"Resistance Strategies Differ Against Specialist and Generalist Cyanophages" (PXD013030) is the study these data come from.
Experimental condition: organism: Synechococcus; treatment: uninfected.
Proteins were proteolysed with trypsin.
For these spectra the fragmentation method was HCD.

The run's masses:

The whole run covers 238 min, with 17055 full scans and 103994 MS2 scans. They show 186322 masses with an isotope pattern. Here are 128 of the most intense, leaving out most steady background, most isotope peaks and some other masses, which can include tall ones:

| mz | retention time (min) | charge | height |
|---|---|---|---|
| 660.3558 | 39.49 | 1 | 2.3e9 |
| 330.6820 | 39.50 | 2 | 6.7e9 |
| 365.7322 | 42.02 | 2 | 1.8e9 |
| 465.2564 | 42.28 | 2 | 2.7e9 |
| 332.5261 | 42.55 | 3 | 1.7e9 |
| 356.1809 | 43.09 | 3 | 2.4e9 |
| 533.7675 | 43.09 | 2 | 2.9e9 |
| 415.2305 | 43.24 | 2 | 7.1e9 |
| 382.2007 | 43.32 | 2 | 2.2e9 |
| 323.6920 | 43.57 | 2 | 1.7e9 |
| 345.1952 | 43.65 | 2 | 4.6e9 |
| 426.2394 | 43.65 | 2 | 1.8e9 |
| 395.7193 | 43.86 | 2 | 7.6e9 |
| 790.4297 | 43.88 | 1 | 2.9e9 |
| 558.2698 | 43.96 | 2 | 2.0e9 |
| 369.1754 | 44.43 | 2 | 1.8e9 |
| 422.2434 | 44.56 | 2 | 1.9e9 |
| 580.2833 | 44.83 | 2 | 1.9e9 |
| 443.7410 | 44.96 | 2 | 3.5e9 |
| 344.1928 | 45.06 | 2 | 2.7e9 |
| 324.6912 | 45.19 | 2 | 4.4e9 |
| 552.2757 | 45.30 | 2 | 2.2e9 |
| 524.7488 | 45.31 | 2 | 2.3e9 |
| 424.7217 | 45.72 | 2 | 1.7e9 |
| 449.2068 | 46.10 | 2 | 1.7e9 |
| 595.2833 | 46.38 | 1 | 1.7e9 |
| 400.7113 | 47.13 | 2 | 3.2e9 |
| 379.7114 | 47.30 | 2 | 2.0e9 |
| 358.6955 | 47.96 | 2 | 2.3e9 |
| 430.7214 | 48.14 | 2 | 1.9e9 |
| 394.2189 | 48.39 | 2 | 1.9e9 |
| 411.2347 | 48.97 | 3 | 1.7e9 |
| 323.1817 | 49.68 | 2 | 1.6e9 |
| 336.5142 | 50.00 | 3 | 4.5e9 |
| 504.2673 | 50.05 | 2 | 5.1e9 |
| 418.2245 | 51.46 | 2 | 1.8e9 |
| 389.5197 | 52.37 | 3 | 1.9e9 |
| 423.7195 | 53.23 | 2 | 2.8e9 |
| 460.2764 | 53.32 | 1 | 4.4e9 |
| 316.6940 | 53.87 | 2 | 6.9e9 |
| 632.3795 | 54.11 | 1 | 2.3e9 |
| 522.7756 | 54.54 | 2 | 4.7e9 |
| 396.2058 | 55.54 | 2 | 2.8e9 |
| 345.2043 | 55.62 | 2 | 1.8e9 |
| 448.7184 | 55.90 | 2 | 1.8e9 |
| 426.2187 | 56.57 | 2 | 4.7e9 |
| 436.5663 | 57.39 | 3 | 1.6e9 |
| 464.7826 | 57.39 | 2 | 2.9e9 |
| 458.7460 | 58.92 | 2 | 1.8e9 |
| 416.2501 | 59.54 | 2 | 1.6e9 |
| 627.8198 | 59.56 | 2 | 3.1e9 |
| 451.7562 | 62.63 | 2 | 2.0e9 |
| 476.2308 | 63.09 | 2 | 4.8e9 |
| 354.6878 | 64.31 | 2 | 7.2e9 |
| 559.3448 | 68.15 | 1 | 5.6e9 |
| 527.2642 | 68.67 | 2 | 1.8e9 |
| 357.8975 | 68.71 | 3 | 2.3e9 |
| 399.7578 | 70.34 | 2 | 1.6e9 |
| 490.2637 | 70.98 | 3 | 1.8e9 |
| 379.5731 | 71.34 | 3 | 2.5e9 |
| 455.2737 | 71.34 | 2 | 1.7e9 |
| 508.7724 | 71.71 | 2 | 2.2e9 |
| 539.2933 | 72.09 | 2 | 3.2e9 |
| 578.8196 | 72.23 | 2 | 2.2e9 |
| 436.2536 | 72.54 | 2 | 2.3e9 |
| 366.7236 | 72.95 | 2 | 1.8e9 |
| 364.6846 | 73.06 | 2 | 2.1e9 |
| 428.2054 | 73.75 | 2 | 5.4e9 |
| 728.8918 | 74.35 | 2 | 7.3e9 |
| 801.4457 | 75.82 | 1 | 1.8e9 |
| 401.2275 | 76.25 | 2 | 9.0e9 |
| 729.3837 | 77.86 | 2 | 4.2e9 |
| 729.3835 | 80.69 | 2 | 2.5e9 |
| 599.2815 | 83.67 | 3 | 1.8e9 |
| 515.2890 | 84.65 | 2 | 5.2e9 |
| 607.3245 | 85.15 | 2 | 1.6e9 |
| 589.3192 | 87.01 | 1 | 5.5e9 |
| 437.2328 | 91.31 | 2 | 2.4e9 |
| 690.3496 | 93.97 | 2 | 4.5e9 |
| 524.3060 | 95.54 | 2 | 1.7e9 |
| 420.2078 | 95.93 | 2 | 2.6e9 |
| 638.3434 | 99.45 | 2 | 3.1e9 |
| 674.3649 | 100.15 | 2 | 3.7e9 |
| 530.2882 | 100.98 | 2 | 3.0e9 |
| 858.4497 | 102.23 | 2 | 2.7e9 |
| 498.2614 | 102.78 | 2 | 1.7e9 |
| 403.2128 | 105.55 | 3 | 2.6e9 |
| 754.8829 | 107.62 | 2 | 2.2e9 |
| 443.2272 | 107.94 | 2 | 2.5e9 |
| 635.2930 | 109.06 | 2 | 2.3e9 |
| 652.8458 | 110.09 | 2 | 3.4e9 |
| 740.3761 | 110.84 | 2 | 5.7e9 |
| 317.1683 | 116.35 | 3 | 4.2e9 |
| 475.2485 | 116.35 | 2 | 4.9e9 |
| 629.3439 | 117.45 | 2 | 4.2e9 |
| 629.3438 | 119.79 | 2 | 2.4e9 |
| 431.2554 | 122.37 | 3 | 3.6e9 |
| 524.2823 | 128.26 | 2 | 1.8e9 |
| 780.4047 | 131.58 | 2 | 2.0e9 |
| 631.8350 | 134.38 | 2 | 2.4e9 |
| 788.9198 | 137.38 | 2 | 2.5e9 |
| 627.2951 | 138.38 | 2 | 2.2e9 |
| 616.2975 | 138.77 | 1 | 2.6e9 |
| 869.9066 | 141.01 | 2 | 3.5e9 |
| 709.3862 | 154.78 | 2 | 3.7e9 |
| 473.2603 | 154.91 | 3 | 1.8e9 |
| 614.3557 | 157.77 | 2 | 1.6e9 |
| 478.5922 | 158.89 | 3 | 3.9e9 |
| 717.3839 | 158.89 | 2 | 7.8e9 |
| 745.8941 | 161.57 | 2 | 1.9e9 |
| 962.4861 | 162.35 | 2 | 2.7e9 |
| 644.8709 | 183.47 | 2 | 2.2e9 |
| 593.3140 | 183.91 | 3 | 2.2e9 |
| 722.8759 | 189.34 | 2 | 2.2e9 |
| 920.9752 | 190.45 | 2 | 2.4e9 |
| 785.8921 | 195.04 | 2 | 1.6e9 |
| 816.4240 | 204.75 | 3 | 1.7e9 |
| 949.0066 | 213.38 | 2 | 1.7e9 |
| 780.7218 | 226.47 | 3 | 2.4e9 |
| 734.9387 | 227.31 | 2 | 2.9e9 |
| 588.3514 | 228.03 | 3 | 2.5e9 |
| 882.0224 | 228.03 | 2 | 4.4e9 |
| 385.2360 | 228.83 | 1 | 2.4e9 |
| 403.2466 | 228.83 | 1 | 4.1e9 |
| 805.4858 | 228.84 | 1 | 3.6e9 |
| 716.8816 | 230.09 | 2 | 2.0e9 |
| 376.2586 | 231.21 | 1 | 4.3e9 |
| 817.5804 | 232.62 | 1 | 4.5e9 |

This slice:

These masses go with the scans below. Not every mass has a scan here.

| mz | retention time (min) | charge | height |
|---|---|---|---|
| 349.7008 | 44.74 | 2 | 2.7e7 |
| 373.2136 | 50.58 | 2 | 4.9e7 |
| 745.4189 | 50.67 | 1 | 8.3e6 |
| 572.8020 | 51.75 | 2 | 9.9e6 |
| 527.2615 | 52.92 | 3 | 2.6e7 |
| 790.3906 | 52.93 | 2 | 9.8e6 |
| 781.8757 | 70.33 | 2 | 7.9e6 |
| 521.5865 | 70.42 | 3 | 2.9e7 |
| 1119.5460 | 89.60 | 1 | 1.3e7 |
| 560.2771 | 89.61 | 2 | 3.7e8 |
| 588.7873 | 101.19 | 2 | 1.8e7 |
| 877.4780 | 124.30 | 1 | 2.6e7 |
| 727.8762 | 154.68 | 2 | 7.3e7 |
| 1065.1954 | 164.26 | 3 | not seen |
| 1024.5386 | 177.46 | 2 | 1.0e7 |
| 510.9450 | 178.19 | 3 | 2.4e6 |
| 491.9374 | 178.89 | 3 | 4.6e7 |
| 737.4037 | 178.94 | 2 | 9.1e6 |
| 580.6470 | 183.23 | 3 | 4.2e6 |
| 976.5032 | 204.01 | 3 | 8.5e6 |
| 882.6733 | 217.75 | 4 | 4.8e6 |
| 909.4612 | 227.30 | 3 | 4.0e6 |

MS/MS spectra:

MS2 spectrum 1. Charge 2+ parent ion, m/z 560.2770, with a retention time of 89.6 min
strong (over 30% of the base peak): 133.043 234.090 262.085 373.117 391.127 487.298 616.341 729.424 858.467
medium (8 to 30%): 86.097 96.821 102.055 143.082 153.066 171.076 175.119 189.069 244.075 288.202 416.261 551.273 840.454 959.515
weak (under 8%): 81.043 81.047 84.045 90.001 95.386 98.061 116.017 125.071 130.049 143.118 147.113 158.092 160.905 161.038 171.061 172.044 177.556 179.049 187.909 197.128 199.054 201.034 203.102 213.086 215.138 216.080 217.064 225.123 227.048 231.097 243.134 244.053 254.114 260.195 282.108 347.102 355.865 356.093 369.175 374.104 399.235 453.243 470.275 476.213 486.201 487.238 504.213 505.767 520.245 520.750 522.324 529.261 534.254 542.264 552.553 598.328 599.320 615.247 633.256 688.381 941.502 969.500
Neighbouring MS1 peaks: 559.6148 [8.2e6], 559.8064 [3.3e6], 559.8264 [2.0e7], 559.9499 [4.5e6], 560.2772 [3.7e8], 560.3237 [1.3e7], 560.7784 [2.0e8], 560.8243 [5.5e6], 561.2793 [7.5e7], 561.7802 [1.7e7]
Candidate: C[Carbamidomethyl]TELEAQLR (confidence 99%)
Matched peaks:
  84.05 immonium E-H2O
  86.10 immonium L/I
  102.06 immonium E
  133.04 a1
  158.09 y1-NH3
  175.12 y1
  203.10 int. TE-CO
  213.09 int. TE-H2O
  215.14 int. EL-CO
  225.12 int. EL-H2O
  231.10 int. TE
  234.09 a2
  243.13 int. EL
  244.08 b2-H2O
  262.09 b2
  288.20 y2
  373.12 b3-H2O
  391.13 b3
  399.24 y3-NH3
  416.26 y3
  470.28 y4-NH3
  486.20 b4-H2O
  487.30 y4
  504.21 b4
  551.27 p-H2O 2+
  598.33 y5-H2O
  599.32 y5-NH3
  615.25 b5-H2O
  616.34 y5
  633.26 b5
  729.42 y6
  840.45 y7-H2O
  858.47 y7
  941.50 y8-H2O
  959.52 y8

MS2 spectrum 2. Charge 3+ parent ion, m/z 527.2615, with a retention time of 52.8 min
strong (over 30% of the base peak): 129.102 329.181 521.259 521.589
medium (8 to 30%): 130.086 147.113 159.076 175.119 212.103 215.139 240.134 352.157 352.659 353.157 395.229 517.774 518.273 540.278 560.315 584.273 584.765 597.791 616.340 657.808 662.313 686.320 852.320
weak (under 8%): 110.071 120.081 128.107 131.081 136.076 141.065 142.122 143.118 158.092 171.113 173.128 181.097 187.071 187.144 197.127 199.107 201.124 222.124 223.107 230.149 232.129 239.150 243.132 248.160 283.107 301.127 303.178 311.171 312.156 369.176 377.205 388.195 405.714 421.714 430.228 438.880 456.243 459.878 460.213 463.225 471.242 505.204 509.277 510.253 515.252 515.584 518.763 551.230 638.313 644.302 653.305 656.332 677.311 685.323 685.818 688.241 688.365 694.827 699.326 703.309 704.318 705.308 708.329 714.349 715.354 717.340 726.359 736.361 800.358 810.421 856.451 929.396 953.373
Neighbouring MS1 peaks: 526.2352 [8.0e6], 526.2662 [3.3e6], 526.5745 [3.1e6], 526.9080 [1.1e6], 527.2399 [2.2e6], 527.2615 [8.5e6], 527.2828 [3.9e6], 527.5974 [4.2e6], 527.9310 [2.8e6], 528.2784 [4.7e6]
Candidate: QKEDAVRDQDFTK (confidence 99%)
Matched peaks:
  120.08 b2-H2O 2+
  129.10 y1-H2O
  130.09 y1-NH3
  147.11 y1
  230.15 y2-H2O
  239.15 b2-H2O
  240.13 b2-NH3
  248.16 y2
  369.18 b3-NH3
  395.23 y3
  463.23 b8-NH3 2+
  510.25 y4
  521.26 p-H2O 3+
  521.59 p-NH3 3+
  540.28 y9 2+
  584.27 b10-H2O 2+
  584.77 b10-NH3 2+
  597.79 y10 2+
  638.31 y5
  653.31 y11-H2O 2+
  657.81 b11-H2O 2+
  662.31 y11 2+
  708.33 b12-H2O 2+
  717.34 b12 2+
  726.36 y12 2+

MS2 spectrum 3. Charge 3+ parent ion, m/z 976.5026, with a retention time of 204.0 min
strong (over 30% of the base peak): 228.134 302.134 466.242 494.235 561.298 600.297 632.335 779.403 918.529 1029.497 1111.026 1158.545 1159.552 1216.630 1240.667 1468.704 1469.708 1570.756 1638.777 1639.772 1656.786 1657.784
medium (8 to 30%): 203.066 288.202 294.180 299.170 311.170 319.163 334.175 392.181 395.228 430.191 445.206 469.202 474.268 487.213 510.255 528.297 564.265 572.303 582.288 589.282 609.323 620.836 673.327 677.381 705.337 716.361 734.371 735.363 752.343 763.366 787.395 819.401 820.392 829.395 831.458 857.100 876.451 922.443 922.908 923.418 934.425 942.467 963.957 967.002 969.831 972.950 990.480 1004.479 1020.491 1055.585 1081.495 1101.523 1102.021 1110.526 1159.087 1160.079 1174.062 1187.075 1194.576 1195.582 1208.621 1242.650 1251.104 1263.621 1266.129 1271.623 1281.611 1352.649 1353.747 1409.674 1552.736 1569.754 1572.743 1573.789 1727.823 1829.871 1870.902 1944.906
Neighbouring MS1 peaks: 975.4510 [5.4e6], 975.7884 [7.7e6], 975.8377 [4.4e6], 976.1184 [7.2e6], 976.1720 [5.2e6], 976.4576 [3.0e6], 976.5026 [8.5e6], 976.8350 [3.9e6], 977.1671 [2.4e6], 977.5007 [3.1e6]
Candidate: VAADHPEVDFLSAGYLGQHPLVVDTFK picked at isotope +2 (confidence 99%)
Matched peaks:
  294.18 y2
  299.17 int. LGQ
  334.18 int. GYL
  395.23 y3
  466.24 a5
  494.24 b5
  510.26 y4
  528.30 y9 2+
  609.32 y5
  620.84 y11 2+
  677.38 y12 2+
  705.34 b14 2+
  819.40 b8
  918.53 y8
  934.43 b9
  969.83 p-H2O 3+
  1004.48 b19 2+
  1055.59 y9
  1081.50 b10
  1159.09 b22 2+
  1194.58 b11
  1195.58 b11 13C
  1208.62 b23 2+
  1216.63 y22 2+
  1240.67 y11
  1266.13 b24 2+
  1281.61 b12
  1352.65 b13
  1353.75 y12
  1409.67 b14
  1572.74 b15
  1870.90 b18

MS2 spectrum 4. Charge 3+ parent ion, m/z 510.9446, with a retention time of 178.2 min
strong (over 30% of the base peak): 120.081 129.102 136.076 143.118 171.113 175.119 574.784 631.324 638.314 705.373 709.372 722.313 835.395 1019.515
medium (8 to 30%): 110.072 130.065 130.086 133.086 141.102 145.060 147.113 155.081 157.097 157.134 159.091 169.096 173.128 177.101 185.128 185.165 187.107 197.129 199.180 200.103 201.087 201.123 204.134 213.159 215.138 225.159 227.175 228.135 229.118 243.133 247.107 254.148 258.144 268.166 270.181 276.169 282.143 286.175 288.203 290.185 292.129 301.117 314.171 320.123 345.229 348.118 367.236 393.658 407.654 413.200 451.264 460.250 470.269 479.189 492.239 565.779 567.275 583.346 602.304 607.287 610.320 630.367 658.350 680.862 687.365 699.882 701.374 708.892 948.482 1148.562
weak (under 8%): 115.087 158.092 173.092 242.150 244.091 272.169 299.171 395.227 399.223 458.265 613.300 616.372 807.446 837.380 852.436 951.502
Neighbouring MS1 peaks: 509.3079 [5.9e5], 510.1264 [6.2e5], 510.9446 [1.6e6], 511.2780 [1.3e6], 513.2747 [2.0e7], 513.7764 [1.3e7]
Candidate: IGVLEALIDKC[Carbamidomethyl]D[Carbamidomethyl]K (confidence 60%); IGVLEALIDK[Carbamidomethyl]C[Carbamidomethyl]DK (confidence 15%)
Matched peaks for the leading candidate:
  129.10 y1-H2O
  130.09 y1-NH3
  143.12 a2
  147.11 y1
  171.11 b2
  270.18 b3
  314.17 int. LEA
  399.22 int. GVLE
  479.19 y3
  565.78 y9-H2O 2+
  574.78 y9 2+
  583.35 b6
  607.29 y4
  631.32 y10 2+
  680.86 y11 2+
  709.37 y12 2+
  722.31 y5
  835.40 y6
  948.48 y7
  1019.52 y8
  1148.56 y9

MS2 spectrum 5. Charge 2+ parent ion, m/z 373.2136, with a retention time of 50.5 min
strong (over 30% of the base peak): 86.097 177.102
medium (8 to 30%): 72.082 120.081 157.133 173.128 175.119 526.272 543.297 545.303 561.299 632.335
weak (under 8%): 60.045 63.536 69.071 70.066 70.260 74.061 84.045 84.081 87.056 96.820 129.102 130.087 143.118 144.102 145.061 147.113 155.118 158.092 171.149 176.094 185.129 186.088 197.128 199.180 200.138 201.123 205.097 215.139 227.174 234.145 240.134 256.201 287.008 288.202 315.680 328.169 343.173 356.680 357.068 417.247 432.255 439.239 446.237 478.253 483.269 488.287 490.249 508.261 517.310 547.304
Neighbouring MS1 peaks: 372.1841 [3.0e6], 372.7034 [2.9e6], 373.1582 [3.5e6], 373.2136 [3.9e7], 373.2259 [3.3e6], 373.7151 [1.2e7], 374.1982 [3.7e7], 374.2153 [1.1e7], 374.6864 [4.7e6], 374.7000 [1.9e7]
Candidate: ISGALER (confidence 98%)
Matched peaks:
  60.05 immonium S
  84.05 immonium E-H2O
  86.10 immonium L/I
  145.06 int. SG
  157.13 int. AL-CO
  158.09 y1-NH3
  173.13 a2
  175.12 y1
  185.13 int. AL
  201.12 b2
  240.13 b3-H2O
  417.25 y3
  488.29 y4
  545.30 y5
  632.34 y6

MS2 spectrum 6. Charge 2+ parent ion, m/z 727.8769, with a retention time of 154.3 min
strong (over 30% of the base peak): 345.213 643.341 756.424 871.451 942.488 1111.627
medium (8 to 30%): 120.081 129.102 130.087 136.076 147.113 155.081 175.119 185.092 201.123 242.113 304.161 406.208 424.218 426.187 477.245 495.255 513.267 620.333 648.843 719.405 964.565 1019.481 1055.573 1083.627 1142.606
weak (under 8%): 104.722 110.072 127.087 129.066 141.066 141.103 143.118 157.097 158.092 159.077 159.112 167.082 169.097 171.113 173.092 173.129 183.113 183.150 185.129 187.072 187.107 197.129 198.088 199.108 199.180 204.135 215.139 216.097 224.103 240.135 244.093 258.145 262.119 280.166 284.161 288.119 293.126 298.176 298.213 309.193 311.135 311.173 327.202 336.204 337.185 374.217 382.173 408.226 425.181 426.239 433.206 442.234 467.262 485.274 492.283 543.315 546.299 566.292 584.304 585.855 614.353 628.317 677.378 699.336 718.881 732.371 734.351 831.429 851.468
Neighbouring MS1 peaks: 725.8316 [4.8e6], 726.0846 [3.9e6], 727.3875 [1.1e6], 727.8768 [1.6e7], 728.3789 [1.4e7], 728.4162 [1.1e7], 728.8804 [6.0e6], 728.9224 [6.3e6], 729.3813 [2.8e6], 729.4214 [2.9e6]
Candidate: ASGPSLADLPIEER (confidence 99%)
Matched peaks:
  127.09 int. GP-CO
  141.07 b2-H2O
  155.08 int. GP
  157.10 int. PS-CO
  158.09 y1-NH3
  159.08 b2
  167.08 int. PS-H2O
  173.13 int. SL-CO
  175.12 y1
  183.11 int. SL-H2O
  185.09 int. PS
  185.13 int. LA
  187.07 int. AD
  198.09 b3-H2O
  201.12 int. SL
  216.10 b3
  224.10 int. SGP-H2O
  242.11 int. SGP
  280.17 int. PSL-H2O
  298.18 int. PSL
  304.16 y2
  382.17 b5-H2O
  433.21 y3
  485.27 a6
  495.26 b6-H2O
  513.27 b6
  566.29 b7-H2O
  584.30 b7
  620.33 y11 2+
  643.34 y5
  648.84 y12 2+
  699.34 b8
  756.42 y6
  871.45 y7
  942.49 y8
  1055.57 y9
  1142.61 y10
Another precursor seems to contribute: GIDRPAIGALFPTK, charge 2, m/z 728.42; its peaks: y1 147.11, b2 171.11, y3 345.21, y4 492.28, b9 851.47, b11 1111.63

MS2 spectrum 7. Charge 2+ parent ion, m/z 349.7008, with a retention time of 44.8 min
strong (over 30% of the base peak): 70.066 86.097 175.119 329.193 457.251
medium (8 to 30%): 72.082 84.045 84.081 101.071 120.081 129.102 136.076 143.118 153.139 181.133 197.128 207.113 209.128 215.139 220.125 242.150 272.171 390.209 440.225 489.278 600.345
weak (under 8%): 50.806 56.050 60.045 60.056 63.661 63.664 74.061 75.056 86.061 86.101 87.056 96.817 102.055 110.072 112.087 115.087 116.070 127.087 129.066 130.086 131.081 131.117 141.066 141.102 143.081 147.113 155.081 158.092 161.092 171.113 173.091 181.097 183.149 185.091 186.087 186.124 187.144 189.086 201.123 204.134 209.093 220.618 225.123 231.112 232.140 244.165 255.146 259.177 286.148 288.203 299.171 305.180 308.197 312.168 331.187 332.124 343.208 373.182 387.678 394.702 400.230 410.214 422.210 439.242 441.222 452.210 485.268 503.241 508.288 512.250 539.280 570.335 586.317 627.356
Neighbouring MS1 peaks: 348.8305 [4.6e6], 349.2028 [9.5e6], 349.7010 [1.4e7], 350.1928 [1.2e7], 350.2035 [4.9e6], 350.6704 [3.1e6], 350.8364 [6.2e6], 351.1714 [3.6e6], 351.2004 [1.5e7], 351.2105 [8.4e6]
Candidate: AGIQPGR (confidence 99%)
Matched peaks:
  70.07 immonium P
  84.05 immonium Q-NH3
  86.10 immonium L/I
  101.07 a2
  112.09 immonium R-NH3
  129.07 b2
  158.09 y1-NH3
  175.12 y1
  220.62 y4-NH3 2+
  232.14 y2
  242.15 b3
  299.17 int. GIQ
  312.17 y3-NH3
  329.19 y3
  439.24 y4-H2O
  440.23 y4-NH3
  457.25 y4
  570.34 y5
  627.36 y6

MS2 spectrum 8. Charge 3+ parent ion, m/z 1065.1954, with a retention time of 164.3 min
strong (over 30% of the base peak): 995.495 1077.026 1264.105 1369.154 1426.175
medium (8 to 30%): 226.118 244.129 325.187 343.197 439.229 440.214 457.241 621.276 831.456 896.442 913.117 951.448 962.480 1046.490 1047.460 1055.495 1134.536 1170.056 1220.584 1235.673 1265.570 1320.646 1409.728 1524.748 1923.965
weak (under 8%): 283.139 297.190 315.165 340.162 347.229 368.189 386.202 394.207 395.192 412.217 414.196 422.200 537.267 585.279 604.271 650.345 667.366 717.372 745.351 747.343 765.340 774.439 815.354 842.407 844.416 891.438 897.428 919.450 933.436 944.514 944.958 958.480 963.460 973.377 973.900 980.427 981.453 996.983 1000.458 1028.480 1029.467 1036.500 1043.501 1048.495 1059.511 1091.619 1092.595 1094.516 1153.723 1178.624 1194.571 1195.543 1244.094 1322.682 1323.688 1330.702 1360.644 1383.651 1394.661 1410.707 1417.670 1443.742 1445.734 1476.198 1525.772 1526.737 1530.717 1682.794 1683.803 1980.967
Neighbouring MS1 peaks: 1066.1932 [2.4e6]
Candidate: AATVNPISTADYPTPATRPGYSLLDC[Carbamidomethyl]QASR (confidence 90%)
Matched peaks:
  226.12 b3-H2O
  244.13 b3
  315.17 int. TVN
  325.19 b4-H2O
  343.20 b4
  386.20 int. ATVN
  412.22 int. TVNP
  439.23 b5-H2O
  440.21 b5-NH3
  457.24 b5
  537.27 b6-NH3
  621.28 y5
  650.35 b7-NH3
  667.37 b7
  896.44 y16 2+
  962.48 y8
  995.50 y18 2+
  1059.51 p-NH3 3+
  1077.03 y19 2+
  1134.54 y20 2+
  1170.06 y21 2+
  1194.57 y10-H2O
  1195.54 y10-NH3
  1220.58 y22 2+
  1264.11 y23 2+
  1320.65 y24 2+
  1360.64 y25-NH3 2+
  1369.15 y25 2+
  1417.67 y26-NH3 2+
  1426.18 y26 2+

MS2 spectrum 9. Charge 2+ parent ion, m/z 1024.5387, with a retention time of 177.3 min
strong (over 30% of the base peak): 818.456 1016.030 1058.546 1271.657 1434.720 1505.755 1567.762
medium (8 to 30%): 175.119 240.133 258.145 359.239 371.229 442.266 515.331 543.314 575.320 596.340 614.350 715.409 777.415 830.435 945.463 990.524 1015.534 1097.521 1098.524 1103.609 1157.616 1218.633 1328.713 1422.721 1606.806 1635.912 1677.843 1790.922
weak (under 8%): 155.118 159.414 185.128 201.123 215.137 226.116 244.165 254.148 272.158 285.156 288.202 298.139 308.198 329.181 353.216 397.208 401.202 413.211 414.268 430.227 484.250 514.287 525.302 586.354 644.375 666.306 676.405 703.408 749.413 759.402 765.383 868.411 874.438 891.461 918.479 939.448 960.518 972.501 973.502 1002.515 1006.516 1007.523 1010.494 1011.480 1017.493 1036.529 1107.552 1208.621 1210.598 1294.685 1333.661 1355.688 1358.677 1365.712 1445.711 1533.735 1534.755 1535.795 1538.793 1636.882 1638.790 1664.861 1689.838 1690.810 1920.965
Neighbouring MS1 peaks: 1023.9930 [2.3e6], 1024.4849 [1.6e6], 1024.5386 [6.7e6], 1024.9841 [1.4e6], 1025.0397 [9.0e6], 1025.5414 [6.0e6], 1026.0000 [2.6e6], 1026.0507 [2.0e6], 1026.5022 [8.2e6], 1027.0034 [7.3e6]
Candidate: KEIATAYNVLDDAEGVALR (confidence 99%)
Matched peaks:
  175.12 y1
  185.13 int. IA
  240.13 b2-H2O
  258.15 b2
  288.20 y2
  353.22 b3-H2O
  359.24 y3
  371.23 b3
  414.27 a4
  442.27 b4
  515.33 y5
  525.30 b5-H2O
  543.31 b5
  586.35 a6
  596.34 b6-H2O
  614.35 b6
  644.38 y6
  715.41 y7
  749.41 a7
  759.40 b7-H2O
  777.42 b7
  830.44 y8
  874.44 b8-NH3
  891.46 b8
  945.46 y9
  973.50 b9-NH3
  990.52 b9
  1015.53 p-H2O 2+
  1016.03 p-NH3 2+
  1058.55 y10
  1103.61 b10
  1157.62 y11
  1218.63 b11
  1271.66 y12
  1333.66 b12
  1434.72 y13
  1505.76 y14
  1533.74 b14
  1606.81 y15
  1677.84 y16
  1689.84 b16
  1790.92 y17
Another precursor seems to contribute: ITGLELGADDYVVKPFSPK, charge 2, m/z 1025.05; its peaks: b2 215.14, y2 244.17, b3 272.16, b5 514.29, y5 575.32, y6 703.41, y12 1365.71, y13 1422.72, y15 1664.86

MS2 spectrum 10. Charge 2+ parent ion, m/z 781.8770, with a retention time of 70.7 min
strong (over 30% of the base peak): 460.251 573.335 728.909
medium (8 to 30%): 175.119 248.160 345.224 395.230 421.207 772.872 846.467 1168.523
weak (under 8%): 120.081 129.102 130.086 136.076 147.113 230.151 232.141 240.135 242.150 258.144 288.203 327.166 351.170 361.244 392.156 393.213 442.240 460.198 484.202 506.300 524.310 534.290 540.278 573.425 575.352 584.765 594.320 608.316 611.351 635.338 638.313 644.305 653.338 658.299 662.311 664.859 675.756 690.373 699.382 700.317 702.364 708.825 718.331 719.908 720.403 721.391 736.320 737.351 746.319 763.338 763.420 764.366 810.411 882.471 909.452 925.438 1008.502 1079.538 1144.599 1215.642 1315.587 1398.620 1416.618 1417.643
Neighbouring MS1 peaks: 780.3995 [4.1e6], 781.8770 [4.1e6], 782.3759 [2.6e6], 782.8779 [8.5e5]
Against scan 2, this peptide measures about 17.02 Da lighter. Recurring here: that scan's y1, y2, y3, y5, y9 2+ and y11 2+. Shifted by that mass, divided by the ion's charge: scan 2's b12 2+ to 708.83.
Candidate: [Gln->pyro-Glu]-QKEDAVRDQDFTK (confidence 99%)
Matched peaks:
  120.08 immonium F
  129.10 y1-H2O
  130.09 y1-NH3
  147.11 y1
  230.15 y2-H2O
  240.14 b2
  248.16 y2
  351.17 b3-H2O
  395.23 y3
  442.24 int. DAVR
  484.20 b4
  540.28 y9 2+
  584.77 b10 2+
  638.31 y5
  658.30 b11 2+
  662.31 y11 2+
  700.32 b12-NH3 2+
  708.83 b12 2+
  736.32 y6-NH3
  772.87 p-H2O 2+
  810.41 b7
  909.45 y7
  925.44 b8
  1008.50 y8
  1079.54 y9
  1168.52 b10
  1315.59 b11
  1398.62 b12-H2O

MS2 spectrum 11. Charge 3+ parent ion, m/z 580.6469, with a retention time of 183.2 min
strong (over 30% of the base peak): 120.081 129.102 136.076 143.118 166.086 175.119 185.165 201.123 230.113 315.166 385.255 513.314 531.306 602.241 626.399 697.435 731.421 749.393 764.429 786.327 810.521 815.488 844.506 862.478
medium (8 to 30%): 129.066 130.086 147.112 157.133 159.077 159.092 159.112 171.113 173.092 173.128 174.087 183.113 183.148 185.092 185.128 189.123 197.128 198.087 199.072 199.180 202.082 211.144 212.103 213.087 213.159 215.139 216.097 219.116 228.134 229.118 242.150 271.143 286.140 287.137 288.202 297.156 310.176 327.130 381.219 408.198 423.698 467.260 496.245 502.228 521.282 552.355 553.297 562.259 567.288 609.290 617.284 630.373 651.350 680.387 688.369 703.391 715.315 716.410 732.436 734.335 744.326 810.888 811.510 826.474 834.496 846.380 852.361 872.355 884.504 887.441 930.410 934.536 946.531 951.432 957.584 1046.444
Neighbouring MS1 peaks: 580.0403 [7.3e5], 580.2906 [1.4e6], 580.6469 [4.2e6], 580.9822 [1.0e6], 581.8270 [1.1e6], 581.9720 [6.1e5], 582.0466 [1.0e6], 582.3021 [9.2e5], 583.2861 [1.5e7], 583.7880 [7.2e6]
Candidate: DTQQELSQLALQPLR (confidence 99%)
Matched peaks:
  175.12 y1
  199.07 b2-H2O
  288.20 y2
  327.13 b3-H2O
  385.26 y3
  513.31 y4
  602.24 b5
  626.40 y5
  697.44 y6
  810.52 y7
  930.41 b8

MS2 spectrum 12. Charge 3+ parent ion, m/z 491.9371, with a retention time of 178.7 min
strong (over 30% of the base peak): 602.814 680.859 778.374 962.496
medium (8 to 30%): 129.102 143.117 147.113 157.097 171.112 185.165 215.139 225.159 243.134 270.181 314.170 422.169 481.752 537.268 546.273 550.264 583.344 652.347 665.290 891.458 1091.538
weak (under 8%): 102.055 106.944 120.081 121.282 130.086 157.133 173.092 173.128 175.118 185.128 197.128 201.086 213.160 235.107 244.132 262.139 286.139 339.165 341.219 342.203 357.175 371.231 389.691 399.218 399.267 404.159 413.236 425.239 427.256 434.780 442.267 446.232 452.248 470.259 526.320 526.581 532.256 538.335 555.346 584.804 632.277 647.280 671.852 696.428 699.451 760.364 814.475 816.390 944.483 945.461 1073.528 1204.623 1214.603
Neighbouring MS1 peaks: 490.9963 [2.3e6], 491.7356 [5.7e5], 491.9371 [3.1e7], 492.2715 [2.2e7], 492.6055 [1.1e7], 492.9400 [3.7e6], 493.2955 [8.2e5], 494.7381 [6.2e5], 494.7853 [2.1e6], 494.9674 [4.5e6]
Candidate: IGVLEALIDKC[Carbamidomethyl]DK (confidence 99%)
Matched peaks:
  102.06 immonium E
  129.10 y1-H2O
  130.09 y1-NH3
  143.12 a2
  147.11 y1
  157.10 int. GV
  157.13 int. AL-CO
  171.11 b2
  173.09 int. EA-CO
  185.13 int. AL
  185.17 int. VL-CO
  201.09 int. EA
  213.16 int. VL
  215.14 int. LE-CO
  243.13 int. LE
  244.13 y2-H2O
  262.14 y2
  270.18 b3
  314.17 int. LEA
  342.20 int. VLE
  389.69 y6 2+
  404.16 y3-H2O
  413.24 int. VLEA
  422.17 y3
  427.26 int. LEAL
  446.23 y7 2+
  481.75 y8 2+
  532.26 y4-H2O
  537.27 y9-H2O 2+
  546.27 y9 2+
  550.26 y4
  555.35 a6
  583.34 b6
  602.81 y10 2+
  647.28 y5-H2O
  652.35 y11 2+
  665.29 y5
  671.85 y12-H2O 2+
  680.86 y12 2+
  696.43 b7
  760.36 y6-H2O
  778.37 y6
  891.46 y7
  944.48 y8-H2O
  945.46 y8-NH3
  962.50 y8
  1073.53 y9-H2O
  1091.54 y9
  1204.62 y10

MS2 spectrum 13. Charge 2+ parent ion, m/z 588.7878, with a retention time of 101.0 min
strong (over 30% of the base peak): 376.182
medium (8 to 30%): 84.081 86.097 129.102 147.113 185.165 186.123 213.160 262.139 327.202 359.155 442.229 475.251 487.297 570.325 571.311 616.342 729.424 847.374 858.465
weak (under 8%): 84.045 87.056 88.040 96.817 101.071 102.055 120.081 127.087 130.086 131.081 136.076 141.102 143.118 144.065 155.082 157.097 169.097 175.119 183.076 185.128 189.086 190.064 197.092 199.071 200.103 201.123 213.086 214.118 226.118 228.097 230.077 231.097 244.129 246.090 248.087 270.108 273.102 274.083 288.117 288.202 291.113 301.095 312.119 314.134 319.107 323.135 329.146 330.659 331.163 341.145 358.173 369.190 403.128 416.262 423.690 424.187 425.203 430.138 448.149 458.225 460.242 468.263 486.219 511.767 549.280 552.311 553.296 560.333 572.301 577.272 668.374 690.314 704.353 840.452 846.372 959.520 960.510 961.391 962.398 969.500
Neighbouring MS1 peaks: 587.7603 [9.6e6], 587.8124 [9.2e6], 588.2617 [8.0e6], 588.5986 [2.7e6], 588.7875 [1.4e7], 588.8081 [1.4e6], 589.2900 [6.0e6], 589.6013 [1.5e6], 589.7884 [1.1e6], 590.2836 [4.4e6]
Against scan 1, the neutral mass is about 57.02 Da heavier. The peaks in common include scan 1's y1, y2, y3, y4, y5, y6, y7 and y8. Shifted by that mass: that scan's b2 to 319.11, b3 to 448.15.
Candidate: [Carbamidomethyl]-C[Carbamidomethyl]TELEAQLR (confidence 90%)
Matched peaks:
  84.05 immonium E-H2O
  86.10 immonium L/I
  101.07 immonium Q
  102.06 immonium E
  175.12 y1
  190.06 a1
  288.20 y2
  291.11 a2
  301.10 b2-H2O
  319.11 b2
  416.26 y3
  430.14 b3-H2O
  448.15 b3
  487.30 y4
  616.34 y5
  729.42 y6
  840.45 y7-H2O
  858.47 y7
  959.52 y8

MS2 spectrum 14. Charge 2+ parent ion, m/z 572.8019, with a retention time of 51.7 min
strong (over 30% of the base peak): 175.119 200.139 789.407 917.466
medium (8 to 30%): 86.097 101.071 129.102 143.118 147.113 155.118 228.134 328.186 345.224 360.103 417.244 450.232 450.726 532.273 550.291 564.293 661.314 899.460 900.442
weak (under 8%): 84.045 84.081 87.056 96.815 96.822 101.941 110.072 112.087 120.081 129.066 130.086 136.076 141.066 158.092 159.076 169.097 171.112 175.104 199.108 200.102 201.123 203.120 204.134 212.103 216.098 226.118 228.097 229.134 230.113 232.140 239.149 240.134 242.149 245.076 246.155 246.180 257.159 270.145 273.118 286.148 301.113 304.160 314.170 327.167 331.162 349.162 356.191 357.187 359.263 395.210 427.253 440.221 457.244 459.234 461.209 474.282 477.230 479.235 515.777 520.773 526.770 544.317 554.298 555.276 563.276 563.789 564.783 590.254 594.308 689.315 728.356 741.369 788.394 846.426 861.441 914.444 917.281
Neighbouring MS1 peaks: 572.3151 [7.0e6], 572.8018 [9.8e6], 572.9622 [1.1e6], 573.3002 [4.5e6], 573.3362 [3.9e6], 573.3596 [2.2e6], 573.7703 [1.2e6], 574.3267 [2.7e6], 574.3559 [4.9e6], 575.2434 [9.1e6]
Candidate: [Carbamidomethyl]-GIQKEDIER (confidence 80%)
Matched peaks:
  84.05 immonium E-H2O
  84.08 immonium K-NH3
  86.10 immonium L/I
  87.06 a1
  101.07 immonium Q
  112.09 immonium R-NH3
  158.09 y1-NH3
  175.12 y1
  200.14 a2
  228.13 b2
  242.15 int. IQ
  245.08 int. ED
  257.16 int. QK
  286.15 y2-H2O
  304.16 y2
  331.16 y5 2+
  356.19 b3
  395.21 y6 2+
  417.24 y3
  450.23 y7-H2O 2+
  450.73 y7-NH3 2+
  459.23 y7 2+
  477.23 b8-NH3 2+
  515.78 y8 2+
  532.27 y4
  563.79 p-H2O 2+
  564.29 p-NH3 2+
  661.31 y5
  728.36 b6
  789.41 y6
  899.46 y7-H2O
  900.44 y7-NH3
  917.47 y7

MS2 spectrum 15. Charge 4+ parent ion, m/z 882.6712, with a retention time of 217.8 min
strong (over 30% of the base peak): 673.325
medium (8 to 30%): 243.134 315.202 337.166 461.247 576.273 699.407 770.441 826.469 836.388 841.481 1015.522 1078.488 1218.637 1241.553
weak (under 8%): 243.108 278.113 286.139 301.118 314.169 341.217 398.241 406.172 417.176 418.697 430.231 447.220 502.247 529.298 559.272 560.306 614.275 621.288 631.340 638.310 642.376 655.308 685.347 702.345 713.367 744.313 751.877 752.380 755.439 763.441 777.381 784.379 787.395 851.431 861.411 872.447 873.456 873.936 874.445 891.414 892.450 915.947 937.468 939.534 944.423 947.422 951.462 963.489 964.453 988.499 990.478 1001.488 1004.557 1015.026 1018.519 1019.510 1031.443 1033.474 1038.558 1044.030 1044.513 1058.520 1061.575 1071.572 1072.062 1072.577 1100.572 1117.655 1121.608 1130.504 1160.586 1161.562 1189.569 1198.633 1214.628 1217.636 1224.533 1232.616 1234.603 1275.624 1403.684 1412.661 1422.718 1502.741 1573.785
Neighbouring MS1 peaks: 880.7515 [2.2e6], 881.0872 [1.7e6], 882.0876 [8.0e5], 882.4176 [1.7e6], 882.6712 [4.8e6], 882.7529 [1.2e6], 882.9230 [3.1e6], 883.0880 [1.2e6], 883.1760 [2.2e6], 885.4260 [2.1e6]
Candidate: LEAAEKLAGNYDQVAQEAVDAVYNQYPN[Deamidated]GATGR picked at isotope +1 (confidence 90%)
Matched peaks:
  243.11 int. NQ
  243.13 b2
  278.11 int. NY
  286.14 int. AVD
  314.17 b3
  337.17 y7 2+
  406.17 int. YNQ
  418.70 y8 2+
  461.25 y5
  576.27 y6
  621.29 y11 2+
  638.31 b12 2+
  655.31 y7-H2O
  673.33 y7
  702.35 b13 2+
  751.88 b14 2+
  752.38 b14 2+ 13C
  755.44 b7
  787.40 b15 2+
  826.47 b8
  836.39 y8
  851.43 b16 2+
  915.95 b17 2+
  947.42 y9-NH3
  951.46 b18 2+
  964.45 y9
  1058.52 b20 2+
  1078.49 y10
  1160.59 b11
  1224.53 y11-NH3
  1241.55 y11
  1275.62 b12
  1403.68 b13
  1502.74 b14
  1573.79 b15

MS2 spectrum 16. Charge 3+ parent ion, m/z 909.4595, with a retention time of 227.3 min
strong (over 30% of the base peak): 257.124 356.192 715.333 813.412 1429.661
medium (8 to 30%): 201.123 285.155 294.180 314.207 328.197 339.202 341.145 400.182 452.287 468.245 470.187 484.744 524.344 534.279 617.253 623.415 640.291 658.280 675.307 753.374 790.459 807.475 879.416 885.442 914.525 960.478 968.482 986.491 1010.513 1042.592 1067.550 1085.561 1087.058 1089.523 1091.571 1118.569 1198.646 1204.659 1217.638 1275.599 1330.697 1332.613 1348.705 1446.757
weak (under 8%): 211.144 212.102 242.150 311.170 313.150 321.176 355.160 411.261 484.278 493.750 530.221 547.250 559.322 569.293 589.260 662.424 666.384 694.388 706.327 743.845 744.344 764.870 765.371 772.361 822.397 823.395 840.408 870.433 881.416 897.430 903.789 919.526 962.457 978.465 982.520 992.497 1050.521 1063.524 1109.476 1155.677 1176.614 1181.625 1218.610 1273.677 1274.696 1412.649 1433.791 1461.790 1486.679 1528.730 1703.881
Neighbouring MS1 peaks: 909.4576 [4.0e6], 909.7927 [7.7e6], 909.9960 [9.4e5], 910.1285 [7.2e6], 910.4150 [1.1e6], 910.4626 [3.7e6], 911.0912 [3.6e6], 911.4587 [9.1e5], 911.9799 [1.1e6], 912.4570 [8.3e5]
Candidate: [Carbamidomethyl]-GGIDFQPITVLVPGGEEFPFTFSSK (confidence 40%); GGID[Carbamidomethyl]FQPITVLVPGGEEFPFTFSSK (confidence 5%)
Matched peaks for the leading candidate:
  201.12 int. TV
  211.14 int. PI
  212.10 int. PGG
  285.16 b3
  311.17 int. VPGG
  314.21 int. ITV
  321.18 y3
  339.20 int. QPI
  341.15 int. PGGE
  400.18 b4
  411.26 int. PITV
  468.25 y4
  470.19 int. PGGEE
  524.34 int. PITVL
  547.25 b5
  569.29 y5
  617.25 int. PGGEEF
  623.42 int. PITVLV
  658.28 b6-NH3
  675.31 b6
  706.33 y13-H2O 2+
  715.33 y13 2+
  764.87 y14 2+
  765.37 y14 2+ 13C
  772.36 b7
  813.41 y7
  885.44 b8
  903.79 p-NH3 3+
  960.48 y8
  968.48 b9-H2O
  986.49 b9
  1067.55 b10-H2O
  1085.56 b10
  1089.52 y9
  1181.63 b11-NH3
  1198.65 b11
  1332.61 y12
  1429.66 y13
  1528.73 y14

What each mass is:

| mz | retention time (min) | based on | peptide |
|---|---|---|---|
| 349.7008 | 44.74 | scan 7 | AGIQPGR |
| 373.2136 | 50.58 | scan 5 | ISGALER |
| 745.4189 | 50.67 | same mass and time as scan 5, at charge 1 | ISGALER |
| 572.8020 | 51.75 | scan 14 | [Carbamidomethyl]-GIQKEDIER (uncertain) |
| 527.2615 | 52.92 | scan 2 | QKEDAVRDQDFTK |
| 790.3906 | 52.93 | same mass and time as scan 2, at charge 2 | QKEDAVRDQDFTK |
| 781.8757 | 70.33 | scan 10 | [Gln->pyro-Glu]-QKEDAVRDQDFTK |
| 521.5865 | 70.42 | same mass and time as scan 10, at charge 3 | [Gln->pyro-Glu]-QKEDAVRDQDFTK |
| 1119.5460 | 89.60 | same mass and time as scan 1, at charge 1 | C[Carbamidomethyl]TELEAQLR |
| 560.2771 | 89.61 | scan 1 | C[Carbamidomethyl]TELEAQLR |
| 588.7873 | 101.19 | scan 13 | [Carbamidomethyl]-C[Carbamidomethyl]TELEAQLR |
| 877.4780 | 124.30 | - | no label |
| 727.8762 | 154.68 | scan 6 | ASGPSLADLPIEER |
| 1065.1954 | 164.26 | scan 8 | AATVNPISTADYPTPATRPGYSLLDC[Carbamidomethyl]QASR |
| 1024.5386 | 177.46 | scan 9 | KEIATAYNVLDDAEGVALR |
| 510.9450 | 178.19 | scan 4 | IGVLEALIDKC[Carbamidomethyl]D[Carbamidomethyl]K (uncertain) |
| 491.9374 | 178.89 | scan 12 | IGVLEALIDKC[Carbamidomethyl]DK |
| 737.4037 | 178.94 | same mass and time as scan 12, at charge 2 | IGVLEALIDKC[Carbamidomethyl]DK |
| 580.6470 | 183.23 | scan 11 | DTQQELSQLALQPLR |
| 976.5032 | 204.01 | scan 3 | VAADHPEVDFLSAGYLGQHPLVVDTFK picked at isotope +2 |
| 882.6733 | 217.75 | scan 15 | LEAAEKLAGNYDQVAQEAVDAVYNQYPN[Deamidated]GATGR picked at isotope +1 |
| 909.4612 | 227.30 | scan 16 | [Carbamidomethyl]-GGIDFQPITVLVPGGEEFPFTFSSK (only a guess) |